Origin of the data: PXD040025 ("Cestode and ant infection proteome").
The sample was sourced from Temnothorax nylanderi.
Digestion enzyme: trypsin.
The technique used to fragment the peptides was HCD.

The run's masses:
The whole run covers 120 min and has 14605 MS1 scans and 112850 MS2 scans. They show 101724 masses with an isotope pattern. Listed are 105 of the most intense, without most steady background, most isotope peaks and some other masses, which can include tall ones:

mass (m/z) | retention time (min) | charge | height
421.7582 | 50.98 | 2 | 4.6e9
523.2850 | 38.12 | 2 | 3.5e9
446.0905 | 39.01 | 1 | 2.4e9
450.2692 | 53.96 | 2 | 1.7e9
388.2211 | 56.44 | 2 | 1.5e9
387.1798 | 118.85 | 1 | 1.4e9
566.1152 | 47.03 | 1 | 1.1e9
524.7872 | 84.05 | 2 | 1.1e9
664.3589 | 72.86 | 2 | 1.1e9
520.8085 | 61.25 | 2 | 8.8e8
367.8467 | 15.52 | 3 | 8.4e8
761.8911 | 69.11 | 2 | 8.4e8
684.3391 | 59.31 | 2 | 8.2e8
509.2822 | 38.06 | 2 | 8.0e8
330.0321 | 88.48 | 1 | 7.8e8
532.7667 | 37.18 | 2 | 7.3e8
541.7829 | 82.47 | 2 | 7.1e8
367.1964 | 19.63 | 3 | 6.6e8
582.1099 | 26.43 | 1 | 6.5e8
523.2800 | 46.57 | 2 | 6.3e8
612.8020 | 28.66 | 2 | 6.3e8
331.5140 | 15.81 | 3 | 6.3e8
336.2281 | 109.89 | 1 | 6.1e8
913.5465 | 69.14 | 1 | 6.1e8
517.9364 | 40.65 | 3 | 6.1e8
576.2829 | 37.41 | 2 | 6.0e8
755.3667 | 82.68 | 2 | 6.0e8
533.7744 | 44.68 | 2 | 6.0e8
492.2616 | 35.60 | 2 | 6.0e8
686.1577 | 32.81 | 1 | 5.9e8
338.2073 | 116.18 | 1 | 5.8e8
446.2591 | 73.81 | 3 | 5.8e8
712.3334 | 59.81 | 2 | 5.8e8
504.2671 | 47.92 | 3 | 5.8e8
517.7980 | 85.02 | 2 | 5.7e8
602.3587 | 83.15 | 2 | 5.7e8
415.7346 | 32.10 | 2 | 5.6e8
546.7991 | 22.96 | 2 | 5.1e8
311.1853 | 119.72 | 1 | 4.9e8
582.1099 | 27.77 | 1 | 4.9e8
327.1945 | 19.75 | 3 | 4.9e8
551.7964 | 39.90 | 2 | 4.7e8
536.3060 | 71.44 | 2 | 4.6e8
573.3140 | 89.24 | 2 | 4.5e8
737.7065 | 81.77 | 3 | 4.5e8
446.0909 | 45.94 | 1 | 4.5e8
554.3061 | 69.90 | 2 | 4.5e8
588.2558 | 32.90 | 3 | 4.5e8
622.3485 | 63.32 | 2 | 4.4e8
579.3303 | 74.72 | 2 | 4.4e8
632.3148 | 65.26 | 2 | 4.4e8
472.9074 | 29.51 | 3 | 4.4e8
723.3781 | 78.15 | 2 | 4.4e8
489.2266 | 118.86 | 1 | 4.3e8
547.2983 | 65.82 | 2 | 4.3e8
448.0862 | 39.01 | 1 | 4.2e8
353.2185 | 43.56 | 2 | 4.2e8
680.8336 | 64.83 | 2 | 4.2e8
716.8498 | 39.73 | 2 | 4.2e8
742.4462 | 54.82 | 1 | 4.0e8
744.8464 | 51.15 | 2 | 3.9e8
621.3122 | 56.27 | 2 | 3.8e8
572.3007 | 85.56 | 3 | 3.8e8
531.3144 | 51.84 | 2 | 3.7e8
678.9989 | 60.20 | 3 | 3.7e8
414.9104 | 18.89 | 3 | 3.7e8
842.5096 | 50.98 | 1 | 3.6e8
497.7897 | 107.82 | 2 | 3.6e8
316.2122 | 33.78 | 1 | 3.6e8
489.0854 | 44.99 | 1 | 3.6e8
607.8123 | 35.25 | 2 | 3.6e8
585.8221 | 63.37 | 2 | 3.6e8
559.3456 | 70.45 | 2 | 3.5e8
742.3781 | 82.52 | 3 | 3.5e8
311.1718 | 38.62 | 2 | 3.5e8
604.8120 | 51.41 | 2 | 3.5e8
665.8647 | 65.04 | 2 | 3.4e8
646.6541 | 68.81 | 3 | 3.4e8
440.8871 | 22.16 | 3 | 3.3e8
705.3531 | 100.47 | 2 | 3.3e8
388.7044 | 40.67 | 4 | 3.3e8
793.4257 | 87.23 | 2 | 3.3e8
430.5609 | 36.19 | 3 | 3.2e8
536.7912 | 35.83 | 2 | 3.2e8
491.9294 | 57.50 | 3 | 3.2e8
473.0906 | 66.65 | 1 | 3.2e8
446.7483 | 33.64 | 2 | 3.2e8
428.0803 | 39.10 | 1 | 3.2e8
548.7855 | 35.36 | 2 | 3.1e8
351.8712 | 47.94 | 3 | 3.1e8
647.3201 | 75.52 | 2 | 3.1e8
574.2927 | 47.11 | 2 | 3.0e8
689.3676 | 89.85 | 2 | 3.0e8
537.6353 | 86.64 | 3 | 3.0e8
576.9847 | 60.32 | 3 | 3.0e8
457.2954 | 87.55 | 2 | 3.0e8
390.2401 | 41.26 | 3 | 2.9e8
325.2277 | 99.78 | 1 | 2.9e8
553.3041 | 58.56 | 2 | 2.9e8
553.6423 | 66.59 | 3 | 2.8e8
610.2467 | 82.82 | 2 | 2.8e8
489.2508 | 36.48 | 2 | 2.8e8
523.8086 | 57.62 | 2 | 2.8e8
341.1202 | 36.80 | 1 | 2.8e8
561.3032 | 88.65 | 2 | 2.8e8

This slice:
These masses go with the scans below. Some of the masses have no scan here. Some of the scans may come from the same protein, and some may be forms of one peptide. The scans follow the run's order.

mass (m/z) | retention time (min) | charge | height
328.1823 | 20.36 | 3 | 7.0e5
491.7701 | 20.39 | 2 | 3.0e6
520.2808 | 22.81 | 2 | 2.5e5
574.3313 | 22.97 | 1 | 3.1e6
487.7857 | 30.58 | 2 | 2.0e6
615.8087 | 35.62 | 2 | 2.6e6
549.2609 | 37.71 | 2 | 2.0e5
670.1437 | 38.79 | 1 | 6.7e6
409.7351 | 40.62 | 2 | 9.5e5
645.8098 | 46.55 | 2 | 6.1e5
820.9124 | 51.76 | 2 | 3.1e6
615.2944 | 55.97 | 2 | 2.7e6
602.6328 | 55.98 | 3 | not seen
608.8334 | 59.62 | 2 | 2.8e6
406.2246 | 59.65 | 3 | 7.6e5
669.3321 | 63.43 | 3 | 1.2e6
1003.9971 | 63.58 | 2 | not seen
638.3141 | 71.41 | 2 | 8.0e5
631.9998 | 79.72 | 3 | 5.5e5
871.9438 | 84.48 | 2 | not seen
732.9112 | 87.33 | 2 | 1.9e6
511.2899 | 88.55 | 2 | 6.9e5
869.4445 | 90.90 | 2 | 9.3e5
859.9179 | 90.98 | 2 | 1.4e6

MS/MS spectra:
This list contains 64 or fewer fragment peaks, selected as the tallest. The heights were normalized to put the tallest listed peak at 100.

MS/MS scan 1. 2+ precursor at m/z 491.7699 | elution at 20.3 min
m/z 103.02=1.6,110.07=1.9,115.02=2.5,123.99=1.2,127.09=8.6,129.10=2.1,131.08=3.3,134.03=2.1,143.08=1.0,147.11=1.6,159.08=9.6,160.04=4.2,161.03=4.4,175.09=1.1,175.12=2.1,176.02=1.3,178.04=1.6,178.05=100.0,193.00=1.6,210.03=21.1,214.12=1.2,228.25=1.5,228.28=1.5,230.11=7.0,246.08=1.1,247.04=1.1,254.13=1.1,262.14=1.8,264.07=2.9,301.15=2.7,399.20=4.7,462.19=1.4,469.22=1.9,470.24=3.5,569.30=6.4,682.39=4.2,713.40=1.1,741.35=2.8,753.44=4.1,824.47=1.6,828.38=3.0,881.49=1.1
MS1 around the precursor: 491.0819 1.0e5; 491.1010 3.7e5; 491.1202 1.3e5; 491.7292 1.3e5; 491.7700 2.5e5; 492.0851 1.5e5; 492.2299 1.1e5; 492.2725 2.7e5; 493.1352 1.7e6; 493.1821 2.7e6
Best candidate: TGAALVAHDK
Reliability: high
Source protein: Aldehyde dehydrogenase, mitochondrial (LOC112459036, A0A6J1Q8T9, Temnothorax curvispinosus)
Peak annotations:
mz,ion
110.07,imm. H
129.10,y1-H2O
131.08,a2
147.11,y1
159.08,b2
230.11,b3
262.14,y2
301.15,b4
399.20,y3
470.24,y4
569.30,y5
682.39,y6
824.47,y8
881.49,y9

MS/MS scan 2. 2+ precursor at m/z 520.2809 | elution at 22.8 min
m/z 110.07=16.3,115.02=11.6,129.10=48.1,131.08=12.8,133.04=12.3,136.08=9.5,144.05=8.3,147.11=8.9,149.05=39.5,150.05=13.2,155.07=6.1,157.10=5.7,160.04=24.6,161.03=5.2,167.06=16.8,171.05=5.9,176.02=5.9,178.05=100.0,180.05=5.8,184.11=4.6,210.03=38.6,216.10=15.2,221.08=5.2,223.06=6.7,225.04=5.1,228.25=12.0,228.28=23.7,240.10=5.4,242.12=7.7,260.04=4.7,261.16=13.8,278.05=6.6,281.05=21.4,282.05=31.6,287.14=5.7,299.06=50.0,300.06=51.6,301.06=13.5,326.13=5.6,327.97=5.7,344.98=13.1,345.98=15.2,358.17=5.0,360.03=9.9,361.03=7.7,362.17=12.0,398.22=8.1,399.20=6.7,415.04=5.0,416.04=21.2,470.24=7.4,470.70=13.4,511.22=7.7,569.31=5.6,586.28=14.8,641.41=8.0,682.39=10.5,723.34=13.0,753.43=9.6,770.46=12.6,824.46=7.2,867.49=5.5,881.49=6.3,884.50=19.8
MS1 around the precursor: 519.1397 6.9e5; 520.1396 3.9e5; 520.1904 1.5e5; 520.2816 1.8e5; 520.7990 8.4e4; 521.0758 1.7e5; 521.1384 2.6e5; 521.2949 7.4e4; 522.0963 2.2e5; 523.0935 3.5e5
Best candidate: (+57.02)-TGAALVAHDK
Reliability: very low
Source protein: Aldehyde dehydrogenase, mitochondrial (LOC112459036, A0A6J1Q8T9, Temnothorax curvispinosus), if the peptide is right
Peak annotations:
mz,ion
110.07,imm. H
129.10,y1-H2O
131.08,a1
147.11,y1
216.10,b2
287.14,b3
358.17,b4
399.20,y3
470.24,y4
569.31,y5
682.39,y6
753.43,y7
824.46,y8
881.49,y9

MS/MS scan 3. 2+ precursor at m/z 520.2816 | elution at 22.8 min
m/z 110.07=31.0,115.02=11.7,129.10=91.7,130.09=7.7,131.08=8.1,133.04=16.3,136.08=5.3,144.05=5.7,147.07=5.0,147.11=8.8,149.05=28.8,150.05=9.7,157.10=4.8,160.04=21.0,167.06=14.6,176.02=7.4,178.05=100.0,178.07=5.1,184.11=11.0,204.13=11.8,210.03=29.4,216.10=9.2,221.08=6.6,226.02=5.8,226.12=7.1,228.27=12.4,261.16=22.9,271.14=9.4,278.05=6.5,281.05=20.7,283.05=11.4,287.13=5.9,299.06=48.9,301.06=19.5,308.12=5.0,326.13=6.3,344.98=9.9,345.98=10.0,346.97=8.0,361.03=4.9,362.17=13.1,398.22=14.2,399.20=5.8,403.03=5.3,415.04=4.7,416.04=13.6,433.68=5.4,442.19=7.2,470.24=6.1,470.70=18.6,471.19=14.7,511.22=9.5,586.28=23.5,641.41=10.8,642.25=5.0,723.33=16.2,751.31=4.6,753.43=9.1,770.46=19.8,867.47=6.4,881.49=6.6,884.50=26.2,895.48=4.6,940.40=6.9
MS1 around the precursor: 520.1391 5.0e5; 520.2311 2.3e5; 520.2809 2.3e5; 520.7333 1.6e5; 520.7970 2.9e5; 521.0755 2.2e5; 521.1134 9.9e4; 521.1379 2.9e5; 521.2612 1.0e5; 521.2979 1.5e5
Best candidate: (+57.02)-TGAALVAHDK
Reliability: very low
Source protein: Aldehyde dehydrogenase, mitochondrial (LOC112459036, A0A6J1Q8T9, Temnothorax curvispinosus), if the peptide is right
Peak annotations:
mz,ion
110.07,imm. H
129.10,y1-H2O
130.09,y1-NH3
131.08,a1
147.11,y1
216.10,b2
287.13,b3
399.20,y3
470.24,y4
753.43,y7
881.49,y9

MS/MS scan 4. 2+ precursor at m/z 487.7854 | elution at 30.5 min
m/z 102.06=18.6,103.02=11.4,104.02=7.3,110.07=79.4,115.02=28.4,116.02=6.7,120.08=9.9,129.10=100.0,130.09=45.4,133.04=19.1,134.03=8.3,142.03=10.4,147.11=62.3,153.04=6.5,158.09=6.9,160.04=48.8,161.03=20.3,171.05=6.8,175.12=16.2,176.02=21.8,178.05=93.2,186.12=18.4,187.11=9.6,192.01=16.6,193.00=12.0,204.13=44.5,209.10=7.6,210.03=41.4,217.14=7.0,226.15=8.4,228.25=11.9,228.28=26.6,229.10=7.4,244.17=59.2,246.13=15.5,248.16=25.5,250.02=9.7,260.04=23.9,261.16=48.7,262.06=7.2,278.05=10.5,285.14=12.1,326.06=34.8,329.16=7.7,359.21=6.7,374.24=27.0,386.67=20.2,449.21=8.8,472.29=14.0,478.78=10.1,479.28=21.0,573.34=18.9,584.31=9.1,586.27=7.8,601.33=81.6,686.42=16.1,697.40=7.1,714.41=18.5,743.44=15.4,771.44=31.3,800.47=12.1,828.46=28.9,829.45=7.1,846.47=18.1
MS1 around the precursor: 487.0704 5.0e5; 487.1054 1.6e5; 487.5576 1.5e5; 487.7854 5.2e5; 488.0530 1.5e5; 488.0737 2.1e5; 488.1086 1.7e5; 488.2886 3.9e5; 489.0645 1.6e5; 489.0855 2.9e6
Best candidate: RTTLELGGK
Reliability: high
Source protein: Aldehyde dehydrogenase, mitochondrial (LOC112459036, A0A6J1Q8T9, Temnothorax curvispinosus)
Peak annotations:
mz,ion
102.06,imm. E
129.10,y1-H2O
130.09,y1-NH3
147.11,y1
186.12,y2-H2O
187.11,y2-NH3
204.13,y2
261.16,y3
359.21,b3
374.24,y4
472.29,b4
478.78,parent-H2O++
479.28,parent-NH3++
573.34,a5
584.31,b5-NH3
601.33,b5
686.42,a6
714.41,b6
743.44,a7
771.44,b7
800.47,a8
828.46,b8

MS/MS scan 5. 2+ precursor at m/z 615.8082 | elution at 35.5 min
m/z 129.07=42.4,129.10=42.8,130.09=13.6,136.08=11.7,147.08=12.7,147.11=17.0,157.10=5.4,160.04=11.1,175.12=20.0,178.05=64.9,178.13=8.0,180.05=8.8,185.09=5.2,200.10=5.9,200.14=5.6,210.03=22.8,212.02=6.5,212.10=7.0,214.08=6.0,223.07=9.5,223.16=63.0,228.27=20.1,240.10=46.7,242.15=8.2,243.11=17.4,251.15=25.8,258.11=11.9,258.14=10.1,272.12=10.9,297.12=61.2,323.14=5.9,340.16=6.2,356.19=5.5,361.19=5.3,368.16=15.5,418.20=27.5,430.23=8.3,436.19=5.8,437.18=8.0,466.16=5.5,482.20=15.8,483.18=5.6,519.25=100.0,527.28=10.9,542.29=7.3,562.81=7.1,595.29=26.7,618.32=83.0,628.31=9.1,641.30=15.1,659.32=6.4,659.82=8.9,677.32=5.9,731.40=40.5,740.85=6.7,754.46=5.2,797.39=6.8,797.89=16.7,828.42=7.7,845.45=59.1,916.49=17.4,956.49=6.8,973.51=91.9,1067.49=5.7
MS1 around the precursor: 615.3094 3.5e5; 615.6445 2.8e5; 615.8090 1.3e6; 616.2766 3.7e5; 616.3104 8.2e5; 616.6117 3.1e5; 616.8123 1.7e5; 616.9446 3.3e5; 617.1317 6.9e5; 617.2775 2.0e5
Best candidate: EQGANLVTGGER
Reliability: high
Source protein: Aldehyde dehydrogenase, mitochondrial (LOC112459036, A0A6J1Q8T9, Temnothorax curvispinosus) (or a close relative)
Peak annotations:
mz,ion
129.07,int GA
175.12,y1
240.10,b2-H2O
243.11,int GAN
258.11,b2
258.14,int VTG
297.12,b3-H2O
356.19,int GANL
361.19,y3
368.16,b4-H2O
418.20,y4
482.20,b5-H2O
483.18,b5-NH3
519.25,y5
542.29,y11-H2O++
595.29,b6-H2O
618.32,y6
731.40,y7
828.42,y8-NH3
845.45,y8
916.49,y9
973.51,y10

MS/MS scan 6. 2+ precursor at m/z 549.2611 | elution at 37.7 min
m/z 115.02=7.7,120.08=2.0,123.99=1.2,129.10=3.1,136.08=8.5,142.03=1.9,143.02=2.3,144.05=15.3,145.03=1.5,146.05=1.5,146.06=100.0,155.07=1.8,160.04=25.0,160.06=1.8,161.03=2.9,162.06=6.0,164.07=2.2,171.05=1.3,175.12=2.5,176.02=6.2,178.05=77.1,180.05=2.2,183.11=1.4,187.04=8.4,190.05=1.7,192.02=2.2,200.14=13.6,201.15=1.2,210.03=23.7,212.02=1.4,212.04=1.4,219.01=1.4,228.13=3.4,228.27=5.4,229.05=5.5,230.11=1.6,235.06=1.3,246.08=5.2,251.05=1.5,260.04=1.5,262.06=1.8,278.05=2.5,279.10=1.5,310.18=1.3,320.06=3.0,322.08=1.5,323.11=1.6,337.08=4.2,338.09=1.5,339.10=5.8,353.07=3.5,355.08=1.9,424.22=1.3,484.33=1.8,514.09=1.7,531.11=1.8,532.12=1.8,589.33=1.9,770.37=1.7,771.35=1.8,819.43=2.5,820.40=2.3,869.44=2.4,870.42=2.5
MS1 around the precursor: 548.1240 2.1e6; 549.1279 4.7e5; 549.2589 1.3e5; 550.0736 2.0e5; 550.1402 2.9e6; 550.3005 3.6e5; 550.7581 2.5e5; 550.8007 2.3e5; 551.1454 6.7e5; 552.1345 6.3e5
Best candidate: no confident match

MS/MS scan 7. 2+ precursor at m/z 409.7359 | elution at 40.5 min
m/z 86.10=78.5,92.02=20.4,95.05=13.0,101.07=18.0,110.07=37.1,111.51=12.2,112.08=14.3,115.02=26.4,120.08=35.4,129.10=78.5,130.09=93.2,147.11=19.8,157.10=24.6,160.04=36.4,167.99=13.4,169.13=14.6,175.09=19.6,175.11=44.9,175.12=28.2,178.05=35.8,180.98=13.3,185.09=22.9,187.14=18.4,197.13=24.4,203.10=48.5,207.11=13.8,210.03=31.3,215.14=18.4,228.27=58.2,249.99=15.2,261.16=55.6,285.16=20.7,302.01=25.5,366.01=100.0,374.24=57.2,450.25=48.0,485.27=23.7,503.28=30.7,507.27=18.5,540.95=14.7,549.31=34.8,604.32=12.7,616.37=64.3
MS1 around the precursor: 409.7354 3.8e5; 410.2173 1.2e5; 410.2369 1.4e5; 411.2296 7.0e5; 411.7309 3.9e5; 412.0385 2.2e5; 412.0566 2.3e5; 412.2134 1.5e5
Relative to scan 4, this peptide measures about 156.10 Da lighter. Shared peaks include scan 4's y1, y3 and y4. Shifted by that mass: that scan's b3 to 203.10 (b2 here).
Best candidate: TTLELGGK
Reliability: high
Source protein: Aldehyde dehydrogenase, mitochondrial (LOC112459036, A0A6J1Q8T9, Temnothorax curvispinosus)
Peak annotations:
mz,ion
86.10,imm. L/I
129.10,y1-H2O
130.09,y1-NH3
147.11,y1
175.11,a2
185.09,b2-H2O
203.10,b2
261.16,y3
374.24,y4
485.27,y5-H2O
503.28,y5
616.37,y6

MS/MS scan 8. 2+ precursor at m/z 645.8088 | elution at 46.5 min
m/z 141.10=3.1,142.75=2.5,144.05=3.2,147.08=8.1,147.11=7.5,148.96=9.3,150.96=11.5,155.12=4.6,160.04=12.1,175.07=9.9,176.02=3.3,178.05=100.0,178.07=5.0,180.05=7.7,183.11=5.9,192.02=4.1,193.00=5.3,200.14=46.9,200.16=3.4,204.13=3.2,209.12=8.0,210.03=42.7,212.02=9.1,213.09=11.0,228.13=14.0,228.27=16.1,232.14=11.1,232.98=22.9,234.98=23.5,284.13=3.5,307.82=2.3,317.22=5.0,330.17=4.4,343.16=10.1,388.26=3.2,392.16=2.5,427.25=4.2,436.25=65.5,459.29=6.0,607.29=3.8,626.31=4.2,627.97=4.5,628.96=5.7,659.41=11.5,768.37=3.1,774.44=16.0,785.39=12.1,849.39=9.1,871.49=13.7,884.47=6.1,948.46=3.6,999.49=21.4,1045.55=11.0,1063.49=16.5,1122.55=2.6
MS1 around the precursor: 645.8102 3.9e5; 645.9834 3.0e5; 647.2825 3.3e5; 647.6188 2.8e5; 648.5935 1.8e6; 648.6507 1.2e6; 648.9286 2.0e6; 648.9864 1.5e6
Best candidate: NIDVNQM(+15.99)IDGR
Reliability: high
Source protein: Myotrophin-like (LOC112466729, A0A6J1R6V7, Temnothorax curvispinosus)
Peak annotations:
mz,ion
200.14,a2
228.13,b2
232.14,y2
343.16,b3
607.29,y5
785.39,y7-CH4SO
849.39,y7
884.47,y8-CH4SO
948.46,y8
999.49,y9-CH4SO
1063.49,y9

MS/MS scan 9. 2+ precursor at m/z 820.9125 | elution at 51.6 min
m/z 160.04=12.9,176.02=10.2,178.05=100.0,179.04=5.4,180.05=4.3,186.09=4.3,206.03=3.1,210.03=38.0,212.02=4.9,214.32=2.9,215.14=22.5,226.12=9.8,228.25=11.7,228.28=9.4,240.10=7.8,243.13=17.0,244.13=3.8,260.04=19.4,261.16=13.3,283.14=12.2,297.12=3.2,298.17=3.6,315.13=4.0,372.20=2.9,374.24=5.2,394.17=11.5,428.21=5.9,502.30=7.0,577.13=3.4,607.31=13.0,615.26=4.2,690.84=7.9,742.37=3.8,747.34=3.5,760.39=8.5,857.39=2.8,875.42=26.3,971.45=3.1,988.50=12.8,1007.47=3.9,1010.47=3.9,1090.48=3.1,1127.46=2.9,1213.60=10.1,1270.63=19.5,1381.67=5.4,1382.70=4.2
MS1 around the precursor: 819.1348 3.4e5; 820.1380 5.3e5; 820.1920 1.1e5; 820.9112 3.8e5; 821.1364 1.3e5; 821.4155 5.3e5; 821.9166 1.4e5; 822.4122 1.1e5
Best candidate: IEQGPQIDEEQLNK
Reliability: high
Source protein: Aldehyde dehydrogenase, mitochondrial (LOC112459036, A0A6J1Q8T9, Temnothorax curvispinosus)
Peak annotations:
mz,ion
215.14,a2
243.13,b2
244.13,y2-NH3
261.16,y2
283.14,int QGP
297.12,int EQG-H2O
315.13,int EQG
374.24,y3
428.21,b4
502.30,y4
607.31,y10++
690.84,y12-H2O++
742.37,y6-H2O
760.39,y6
857.39,y7-H2O
875.42,y7
988.50,y8
1010.47,b9
1213.60,y10
1270.63,y11
1381.67,y12-NH3

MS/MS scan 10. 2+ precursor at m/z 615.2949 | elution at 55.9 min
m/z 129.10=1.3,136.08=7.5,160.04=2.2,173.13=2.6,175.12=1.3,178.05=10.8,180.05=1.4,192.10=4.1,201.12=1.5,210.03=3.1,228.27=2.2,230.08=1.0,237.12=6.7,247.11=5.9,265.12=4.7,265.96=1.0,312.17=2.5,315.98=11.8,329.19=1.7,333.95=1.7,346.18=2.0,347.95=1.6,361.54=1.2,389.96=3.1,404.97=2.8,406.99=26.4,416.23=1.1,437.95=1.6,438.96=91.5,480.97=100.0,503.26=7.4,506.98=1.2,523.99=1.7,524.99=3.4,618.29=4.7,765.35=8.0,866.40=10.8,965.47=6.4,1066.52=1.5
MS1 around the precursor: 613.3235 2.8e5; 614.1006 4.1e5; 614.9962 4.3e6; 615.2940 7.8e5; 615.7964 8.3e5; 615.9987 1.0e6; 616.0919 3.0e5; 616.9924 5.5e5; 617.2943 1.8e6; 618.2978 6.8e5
Best candidate: YTVTFDSSPGR
Reliability: high
Source protein: Flavin reductase (NADPH) (LOC112461221, A0A6J1QID5, Temnothorax curvispinosus)
Peak annotations:
mz,ion
136.08,imm. Y
175.12,y1
237.12,a2
247.11,b2-H2O
265.12,b2
312.17,y3-NH3
329.19,y3
346.18,b3-H2O
416.23,y4
503.26,y5
618.29,y6
765.35,y7
866.40,y8
965.47,y9
1066.52,y10

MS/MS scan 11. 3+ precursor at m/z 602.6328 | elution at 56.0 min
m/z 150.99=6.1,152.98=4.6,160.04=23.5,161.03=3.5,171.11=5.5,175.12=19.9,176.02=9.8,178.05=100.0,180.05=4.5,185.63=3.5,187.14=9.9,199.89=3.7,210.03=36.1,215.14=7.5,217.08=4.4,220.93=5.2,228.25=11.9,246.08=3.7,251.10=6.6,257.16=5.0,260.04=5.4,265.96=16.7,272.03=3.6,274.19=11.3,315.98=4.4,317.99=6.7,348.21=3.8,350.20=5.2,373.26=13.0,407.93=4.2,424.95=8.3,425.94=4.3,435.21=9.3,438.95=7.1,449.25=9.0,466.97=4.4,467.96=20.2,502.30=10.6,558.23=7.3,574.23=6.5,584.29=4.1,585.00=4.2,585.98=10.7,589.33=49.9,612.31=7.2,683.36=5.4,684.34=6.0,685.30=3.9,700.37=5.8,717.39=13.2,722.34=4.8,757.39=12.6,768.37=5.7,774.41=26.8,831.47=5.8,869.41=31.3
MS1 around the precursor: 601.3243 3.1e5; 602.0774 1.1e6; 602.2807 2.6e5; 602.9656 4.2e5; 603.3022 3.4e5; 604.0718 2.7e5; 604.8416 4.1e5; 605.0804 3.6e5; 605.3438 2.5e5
Best candidate: TPLHYAADYGQSEVVR
Reliability: high
Source protein: Myotrophin-like (LOC112466729, A0A6J1R6V7, Temnothorax curvispinosus)
Peak annotations:
mz,ion
171.11,a2
175.12,y1
257.16,y2-NH3
274.19,y2
350.20,y6-H2O++
373.26,y3
435.21,b8++
449.25,b4
502.30,y4
589.33,y5
612.31,b5
683.36,b6
700.37,y6-NH3
717.39,y6
757.39,y7-NH3
774.41,y7
869.41,b8

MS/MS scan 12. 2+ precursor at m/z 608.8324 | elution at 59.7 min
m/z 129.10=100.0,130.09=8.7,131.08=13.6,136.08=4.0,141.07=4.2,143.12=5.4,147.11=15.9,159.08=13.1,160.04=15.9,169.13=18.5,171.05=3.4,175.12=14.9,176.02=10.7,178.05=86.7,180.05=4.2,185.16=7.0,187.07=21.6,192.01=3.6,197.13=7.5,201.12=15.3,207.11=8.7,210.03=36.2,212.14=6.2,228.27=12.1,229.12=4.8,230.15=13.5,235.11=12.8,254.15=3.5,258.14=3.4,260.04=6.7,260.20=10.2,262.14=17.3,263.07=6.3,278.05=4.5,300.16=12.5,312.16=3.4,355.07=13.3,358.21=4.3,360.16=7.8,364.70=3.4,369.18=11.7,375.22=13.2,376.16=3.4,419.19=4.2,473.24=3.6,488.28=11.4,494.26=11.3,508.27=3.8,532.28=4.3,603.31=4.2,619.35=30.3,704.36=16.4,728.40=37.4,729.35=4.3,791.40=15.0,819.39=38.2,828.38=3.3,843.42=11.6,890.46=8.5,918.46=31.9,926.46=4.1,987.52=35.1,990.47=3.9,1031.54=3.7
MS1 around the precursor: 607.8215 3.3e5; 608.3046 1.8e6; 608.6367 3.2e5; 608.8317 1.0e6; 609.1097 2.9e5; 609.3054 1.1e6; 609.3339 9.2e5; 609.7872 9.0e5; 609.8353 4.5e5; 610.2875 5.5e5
Best candidate: TKPVGDPFDLK
Reliability: high
Source protein: Aldehyde dehydrogenase, mitochondrial (LOC112459036, A0A6J1Q8T9, Temnothorax curvispinosus)
Peak annotations:
mz,ion
129.10,y1-H2O
130.09,y1-NH3
147.11,y1
212.14,b2-H2O
230.15,b2
260.20,y2
375.22,y3
494.26,y9++
619.35,y5
791.40,y7
890.46,y8
987.52,y9

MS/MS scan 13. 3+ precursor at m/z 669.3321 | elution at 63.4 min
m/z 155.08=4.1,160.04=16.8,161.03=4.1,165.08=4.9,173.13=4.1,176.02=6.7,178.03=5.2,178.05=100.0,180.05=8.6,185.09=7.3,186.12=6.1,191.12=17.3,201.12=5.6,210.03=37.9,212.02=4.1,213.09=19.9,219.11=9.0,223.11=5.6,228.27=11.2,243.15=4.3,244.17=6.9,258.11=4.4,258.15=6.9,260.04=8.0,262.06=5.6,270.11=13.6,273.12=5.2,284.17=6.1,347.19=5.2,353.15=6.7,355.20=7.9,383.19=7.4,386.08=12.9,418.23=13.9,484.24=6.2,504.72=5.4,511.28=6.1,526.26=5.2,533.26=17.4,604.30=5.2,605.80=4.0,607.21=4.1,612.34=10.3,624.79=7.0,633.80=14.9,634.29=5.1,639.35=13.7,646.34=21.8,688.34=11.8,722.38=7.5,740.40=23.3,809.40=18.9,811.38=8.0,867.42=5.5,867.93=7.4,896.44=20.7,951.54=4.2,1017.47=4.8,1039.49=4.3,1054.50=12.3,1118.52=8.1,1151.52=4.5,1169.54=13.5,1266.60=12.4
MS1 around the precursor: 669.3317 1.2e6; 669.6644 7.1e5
Best candidate: GAKPDGLTPDGTSYLDAAEK
Reliability: high
Source protein: Myotrophin-like (LOC112466729, A0A6J1R6V7, Temnothorax curvispinosus)
Peak annotations:
mz,ion
258.11,int DAA
258.15,y2-H2O
270.11,int PDG
347.19,y3
383.19,int PDGL
418.23,y4
484.24,int PDGLT
526.26,b6
533.26,y5
624.79,y12-H2O++
633.80,y12++
639.35,b7
646.34,y6
722.38,b8-H2O
740.40,b8
809.40,y7
896.44,y8
1054.50,y10
1151.52,y11-H2O
1169.54,y11
1266.60,y12

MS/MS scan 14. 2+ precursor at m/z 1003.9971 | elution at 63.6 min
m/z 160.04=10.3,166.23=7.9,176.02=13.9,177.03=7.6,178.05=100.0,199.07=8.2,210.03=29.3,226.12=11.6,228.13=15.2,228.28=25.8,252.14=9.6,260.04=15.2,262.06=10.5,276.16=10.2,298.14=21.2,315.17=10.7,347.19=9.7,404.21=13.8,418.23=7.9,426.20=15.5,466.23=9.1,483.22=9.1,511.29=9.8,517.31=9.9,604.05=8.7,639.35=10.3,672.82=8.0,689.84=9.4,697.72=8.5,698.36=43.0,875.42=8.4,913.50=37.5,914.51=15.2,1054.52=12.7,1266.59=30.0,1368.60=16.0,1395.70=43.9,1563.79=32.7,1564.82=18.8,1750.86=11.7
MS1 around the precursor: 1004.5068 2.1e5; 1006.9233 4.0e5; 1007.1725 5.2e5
Best candidate: GAKPDGLTPDGTSYLDAAEK as its M+1 isotope
Reliability: fairly high
Source protein: Myotrophin-like (LOC112466729, A0A6J1R6V7, Temnothorax curvispinosus)
Peak annotations:
mz,ion
276.16,y2
347.19,y3
418.23,y4
639.35,b7
875.42,y17++
1054.52,y10
1266.59,y12

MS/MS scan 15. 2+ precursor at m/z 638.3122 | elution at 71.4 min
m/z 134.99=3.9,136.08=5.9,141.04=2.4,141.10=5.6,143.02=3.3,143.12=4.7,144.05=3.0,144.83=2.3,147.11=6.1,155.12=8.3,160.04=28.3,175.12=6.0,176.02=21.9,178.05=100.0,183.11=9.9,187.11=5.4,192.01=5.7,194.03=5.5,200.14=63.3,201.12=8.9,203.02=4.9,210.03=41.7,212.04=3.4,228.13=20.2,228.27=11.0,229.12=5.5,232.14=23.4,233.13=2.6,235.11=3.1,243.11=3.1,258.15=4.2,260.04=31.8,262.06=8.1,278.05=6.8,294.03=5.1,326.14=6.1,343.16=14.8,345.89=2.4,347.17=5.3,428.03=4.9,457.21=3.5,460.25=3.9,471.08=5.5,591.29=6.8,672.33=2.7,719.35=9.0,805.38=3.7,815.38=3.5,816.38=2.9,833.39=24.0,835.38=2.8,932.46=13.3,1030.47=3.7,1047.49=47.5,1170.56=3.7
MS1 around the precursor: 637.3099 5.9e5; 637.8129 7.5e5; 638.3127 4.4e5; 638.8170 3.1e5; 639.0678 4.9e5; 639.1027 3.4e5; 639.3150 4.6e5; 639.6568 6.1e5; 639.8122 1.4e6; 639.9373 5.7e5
Best candidate: NIDVNQMIDGR as its M+1 isotope
Reliability: high
Source protein: Myotrophin-like (LOC112466729, A0A6J1R6V7, Temnothorax curvispinosus)
Peak annotations:
mz,ion
175.12,y1
200.14,a2
228.13,b2
232.14,y2
326.14,b3-NH3
343.16,b3
347.17,y3
460.25,y4
591.29,y5
719.35,y6
815.38,b7
816.38,y7-NH3
833.39,y7
932.46,y8
1030.47,y9-NH3
1047.49,y9

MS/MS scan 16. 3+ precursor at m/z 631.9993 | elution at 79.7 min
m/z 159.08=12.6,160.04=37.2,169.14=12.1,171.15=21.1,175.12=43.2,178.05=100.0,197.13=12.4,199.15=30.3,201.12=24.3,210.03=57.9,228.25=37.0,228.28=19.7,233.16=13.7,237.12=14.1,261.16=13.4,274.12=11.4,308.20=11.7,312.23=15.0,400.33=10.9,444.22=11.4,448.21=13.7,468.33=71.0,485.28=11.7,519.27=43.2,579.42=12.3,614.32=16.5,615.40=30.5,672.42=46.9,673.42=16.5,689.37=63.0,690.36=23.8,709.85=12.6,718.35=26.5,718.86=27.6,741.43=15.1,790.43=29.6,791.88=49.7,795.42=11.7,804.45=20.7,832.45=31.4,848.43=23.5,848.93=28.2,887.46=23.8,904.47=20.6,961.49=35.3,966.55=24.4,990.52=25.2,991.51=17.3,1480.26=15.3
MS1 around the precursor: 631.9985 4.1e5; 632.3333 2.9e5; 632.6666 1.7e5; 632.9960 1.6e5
Best candidate: RVVIFGC(+57.02)TGNTGLC(+57.02)ALR
Reliability: high
Source protein: Flavin reductase (NADPH) (LOC112461221, A0A6J1QID5, Temnothorax curvispinosus)
Peak annotations:
mz,ion
175.12,y1
308.20,b5++
312.23,int VVI
444.22,y8-NH3++
468.33,b4
519.27,y4
615.40,b5
672.42,b6
689.37,y6
790.43,y7
804.45,a7
832.45,b7
904.47,y8
961.49,y9
990.52,b9

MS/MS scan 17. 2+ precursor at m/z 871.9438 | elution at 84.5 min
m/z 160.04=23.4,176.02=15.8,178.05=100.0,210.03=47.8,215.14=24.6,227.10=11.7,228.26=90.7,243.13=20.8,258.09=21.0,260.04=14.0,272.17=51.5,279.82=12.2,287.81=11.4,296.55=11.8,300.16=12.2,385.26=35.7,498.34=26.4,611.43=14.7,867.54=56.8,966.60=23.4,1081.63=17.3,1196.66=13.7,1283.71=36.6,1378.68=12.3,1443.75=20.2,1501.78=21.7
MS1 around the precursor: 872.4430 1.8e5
Best candidate: LEGC(+57.02)SDDVNAAIIIPR
Reliability: high
Source protein: WD repeat and FYVE domain-containing protein 2 (LOC112460456, A0A6J1QEY8, Temnothorax curvispinosus)
Peak annotations:
mz,ion
215.14,a2
243.13,b2
272.17,y2
300.16,b3
385.26,y3
498.34,y4
611.43,y5
867.54,y8
966.60,y9
1081.63,y10
1196.66,y11
1283.71,y12
1443.75,y13

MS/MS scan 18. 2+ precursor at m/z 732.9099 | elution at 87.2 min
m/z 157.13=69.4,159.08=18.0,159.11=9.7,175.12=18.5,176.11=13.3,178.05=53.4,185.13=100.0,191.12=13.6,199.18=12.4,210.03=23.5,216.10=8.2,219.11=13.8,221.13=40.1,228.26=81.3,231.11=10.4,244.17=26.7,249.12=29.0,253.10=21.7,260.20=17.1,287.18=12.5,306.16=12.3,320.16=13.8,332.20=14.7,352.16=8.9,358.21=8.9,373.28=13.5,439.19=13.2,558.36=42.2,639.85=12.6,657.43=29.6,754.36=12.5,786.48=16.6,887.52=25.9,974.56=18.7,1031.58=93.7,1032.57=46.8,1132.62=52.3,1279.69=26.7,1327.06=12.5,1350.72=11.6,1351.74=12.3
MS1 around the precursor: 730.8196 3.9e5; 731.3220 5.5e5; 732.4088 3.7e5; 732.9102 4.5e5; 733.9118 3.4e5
Best candidate: IAFTGSTEVGQLIK as its M+1 isotope
Reliability: high
Source protein: Aldehyde dehydrogenase, mitochondrial (LOC112459036, A0A6J1Q8T9, Temnothorax curvispinosus)
Peak annotations:
mz,ion
157.13,a2
159.08,int TG
185.13,b2
191.12,int AF-CO
219.11,int AF
221.13,int FT-CO
231.11,int FT-H2O
249.12,int FT
260.20,y2
320.16,int AFT
332.20,b3
373.28,y3
558.36,y5
657.43,y6
786.48,y7
887.52,y8
974.56,y9
1031.58,y10
1132.62,y11
1279.69,y12
1350.72,y13

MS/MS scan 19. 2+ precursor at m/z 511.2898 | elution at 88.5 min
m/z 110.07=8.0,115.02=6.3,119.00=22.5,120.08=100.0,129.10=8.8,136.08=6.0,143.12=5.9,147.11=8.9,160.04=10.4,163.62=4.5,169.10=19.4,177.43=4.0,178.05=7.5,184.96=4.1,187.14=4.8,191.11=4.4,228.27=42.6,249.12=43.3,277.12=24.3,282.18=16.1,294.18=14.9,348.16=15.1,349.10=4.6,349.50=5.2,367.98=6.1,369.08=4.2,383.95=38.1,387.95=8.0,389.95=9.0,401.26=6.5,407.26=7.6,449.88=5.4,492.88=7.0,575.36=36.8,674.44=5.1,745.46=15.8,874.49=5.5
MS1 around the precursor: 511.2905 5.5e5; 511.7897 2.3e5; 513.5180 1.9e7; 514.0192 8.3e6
Best candidate: FEAVPAIFK
Reliability: high
Source protein: Flavin reductase (NADPH) (LOC112461221, A0A6J1QID5, Temnothorax curvispinosus)
Peak annotations:
mz,ion
120.08,imm. F
129.10,y1-H2O
147.11,y1
169.10,int PA
249.12,a2
277.12,b2
282.18,int PAI
294.18,y2
348.16,b3
407.26,y3
575.36,y5
745.46,y7

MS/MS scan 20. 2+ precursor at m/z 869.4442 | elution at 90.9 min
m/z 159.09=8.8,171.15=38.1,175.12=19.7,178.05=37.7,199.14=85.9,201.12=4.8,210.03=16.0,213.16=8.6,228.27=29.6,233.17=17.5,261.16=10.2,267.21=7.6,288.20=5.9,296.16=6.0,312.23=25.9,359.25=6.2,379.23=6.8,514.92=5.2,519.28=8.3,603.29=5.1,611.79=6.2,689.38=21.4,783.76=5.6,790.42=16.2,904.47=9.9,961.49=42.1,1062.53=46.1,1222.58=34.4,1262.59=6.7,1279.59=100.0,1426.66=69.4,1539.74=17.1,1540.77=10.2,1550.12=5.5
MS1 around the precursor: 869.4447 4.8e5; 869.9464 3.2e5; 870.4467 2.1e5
Relative to scan 16, this peptide measures about 156.10 Da lighter. Recurring here: that scan's y1, y4, y6, y7, y8 and y9. Shifted by that mass: that scan's b4 to 312.23 (b3 here).
Best candidate: VVIFGC(+57.02)TGNTGLC(+57.02)ALR
Reliability: high
Source protein: Flavin reductase (NADPH) (LOC112461221, A0A6J1QID5, Temnothorax curvispinosus)
Peak annotations:
mz,ion
171.15,a2
175.12,y1
199.14,b2
213.16,int VI
233.17,int IF-CO
261.16,int IF
288.20,y2
312.23,b3
519.28,y4
603.29,y11-NH3++
611.79,y11++
689.38,y6
790.42,y7
904.47,y8
961.49,y9
1062.53,y10
1222.58,y11
1279.59,y12
1426.66,y13
1539.74,y14

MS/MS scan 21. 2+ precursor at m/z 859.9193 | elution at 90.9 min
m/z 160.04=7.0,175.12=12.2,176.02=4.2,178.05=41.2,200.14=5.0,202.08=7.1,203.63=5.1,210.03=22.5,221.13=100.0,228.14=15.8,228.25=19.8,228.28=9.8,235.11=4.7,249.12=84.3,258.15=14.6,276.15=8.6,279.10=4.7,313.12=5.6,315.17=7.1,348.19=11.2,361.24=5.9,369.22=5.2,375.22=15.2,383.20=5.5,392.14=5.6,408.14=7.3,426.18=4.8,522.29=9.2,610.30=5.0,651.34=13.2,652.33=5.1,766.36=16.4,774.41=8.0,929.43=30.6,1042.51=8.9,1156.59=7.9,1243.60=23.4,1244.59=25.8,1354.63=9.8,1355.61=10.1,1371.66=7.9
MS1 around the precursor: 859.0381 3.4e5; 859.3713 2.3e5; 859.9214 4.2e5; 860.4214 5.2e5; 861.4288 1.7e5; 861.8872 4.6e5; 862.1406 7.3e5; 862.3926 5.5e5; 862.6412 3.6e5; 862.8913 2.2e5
Best candidate: TFVQSNIYDEFVEK
Reliability: high
Source protein: Aldehyde dehydrogenase, mitochondrial (LOC112459036, A0A6J1Q8T9, Temnothorax curvispinosus)
Peak annotations:
mz,ion
200.14,int VQ-CO
202.08,int SN
221.13,a2
228.14,int VQ
249.12,b2
258.15,y2-H2O
276.15,y2
279.10,int YD
315.17,int VQS
348.19,b3
375.22,y3
392.14,int DEF
408.14,int YDE
522.29,y4
651.34,y5
766.36,y6
929.43,y7
1042.51,y8
1243.60,y10
1354.63,y11-NH3
1371.66,y11

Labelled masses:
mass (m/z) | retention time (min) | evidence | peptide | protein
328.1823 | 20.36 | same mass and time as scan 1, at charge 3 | TGAALVAHDK | Aldehyde dehydrogenase, mitochondrial (A0A6J1Q8T9)
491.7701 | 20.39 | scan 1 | TGAALVAHDK | Aldehyde dehydrogenase, mitochondrial (A0A6J1Q8T9)
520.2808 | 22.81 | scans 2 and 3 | (+57.02)-TGAALVAHDK (only a guess) | Aldehyde dehydrogenase, mitochondrial (A0A6J1Q8T9), if the peptide is right
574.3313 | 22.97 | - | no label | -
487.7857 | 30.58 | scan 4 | RTTLELGGK | Aldehyde dehydrogenase, mitochondrial (A0A6J1Q8T9)
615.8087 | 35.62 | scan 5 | EQGANLVTGGER | Aldehyde dehydrogenase, mitochondrial (A0A6J1Q8T9) (or a close relative)
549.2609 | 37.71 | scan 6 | no label | -
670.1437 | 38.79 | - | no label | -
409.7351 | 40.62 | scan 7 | TTLELGGK | Aldehyde dehydrogenase, mitochondrial (A0A6J1Q8T9)
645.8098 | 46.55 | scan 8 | NIDVNQM(+15.99)IDGR | Myotrophin-like (A0A6J1R6V7)
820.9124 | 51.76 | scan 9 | IEQGPQIDEEQLNK | Aldehyde dehydrogenase, mitochondrial (A0A6J1Q8T9)
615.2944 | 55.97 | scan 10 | YTVTFDSSPGR | Flavin reductase (NADPH) (A0A6J1QID5)
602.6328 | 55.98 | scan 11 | TPLHYAADYGQSEVVR | Myotrophin-like (A0A6J1R6V7)
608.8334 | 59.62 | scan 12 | TKPVGDPFDLK | Aldehyde dehydrogenase, mitochondrial (A0A6J1Q8T9)
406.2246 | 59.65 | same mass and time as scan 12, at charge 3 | TKPVGDPFDLK | Aldehyde dehydrogenase, mitochondrial (A0A6J1Q8T9)
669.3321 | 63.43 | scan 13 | GAKPDGLTPDGTSYLDAAEK | Myotrophin-like (A0A6J1R6V7)
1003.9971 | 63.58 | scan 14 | GAKPDGLTPDGTSYLDAAEK as its M+1 isotope | Myotrophin-like (A0A6J1R6V7)
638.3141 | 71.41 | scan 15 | NIDVNQMIDGR as its M+1 isotope | Myotrophin-like (A0A6J1R6V7)
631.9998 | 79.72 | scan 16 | RVVIFGC(+57.02)TGNTGLC(+57.02)ALR | Flavin reductase (NADPH) (A0A6J1QID5)
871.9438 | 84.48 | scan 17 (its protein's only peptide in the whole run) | LEGC(+57.02)SDDVNAAIIIPR | WD repeat and FYVE domain-containing protein 2 (A0A6J1QEY8) (rests on one peptide)
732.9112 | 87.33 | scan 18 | IAFTGSTEVGQLIK as its M+1 isotope | Aldehyde dehydrogenase, mitochondrial (A0A6J1Q8T9)
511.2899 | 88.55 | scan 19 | FEAVPAIFK | Flavin reductase (NADPH) (A0A6J1QID5)
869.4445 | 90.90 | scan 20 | VVIFGC(+57.02)TGNTGLC(+57.02)ALR | Flavin reductase (NADPH) (A0A6J1QID5)
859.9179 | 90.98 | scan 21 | TFVQSNIYDEFVEK | Aldehyde dehydrogenase, mitochondrial (A0A6J1Q8T9)

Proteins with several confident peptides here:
- Scans 1, 4, 5, 7, 9, 12, 18 and 21: 8 peptides of Aldehyde dehydrogenase, mitochondrial (LOC112459036, A0A6J1Q8T9, Temnothorax curvispinosus). These scans cover residues 239-248, 252-265, 275-283, 319-332, 339-363 and 373-384 of its 511 residues. 1 of the peptides could also come from a close relative. Scans 2 and 3 may belong here too.
- Scans 8, 11, 13, 14 and 15: 3 peptides of Myotrophin-like (LOC112466729, A0A6J1R6V7, Temnothorax curvispinosus). These scans cover residues 24-50 and 89-108 of its 118 residues.
- Scans 10, 16, 19 and 20: 4 peptides of Flavin reductase (NADPH) (LOC112461221, A0A6J1QID5, Temnothorax curvispinosus). These scans cover residues 4-20, 117-125 and 161-171 of its 201 residues.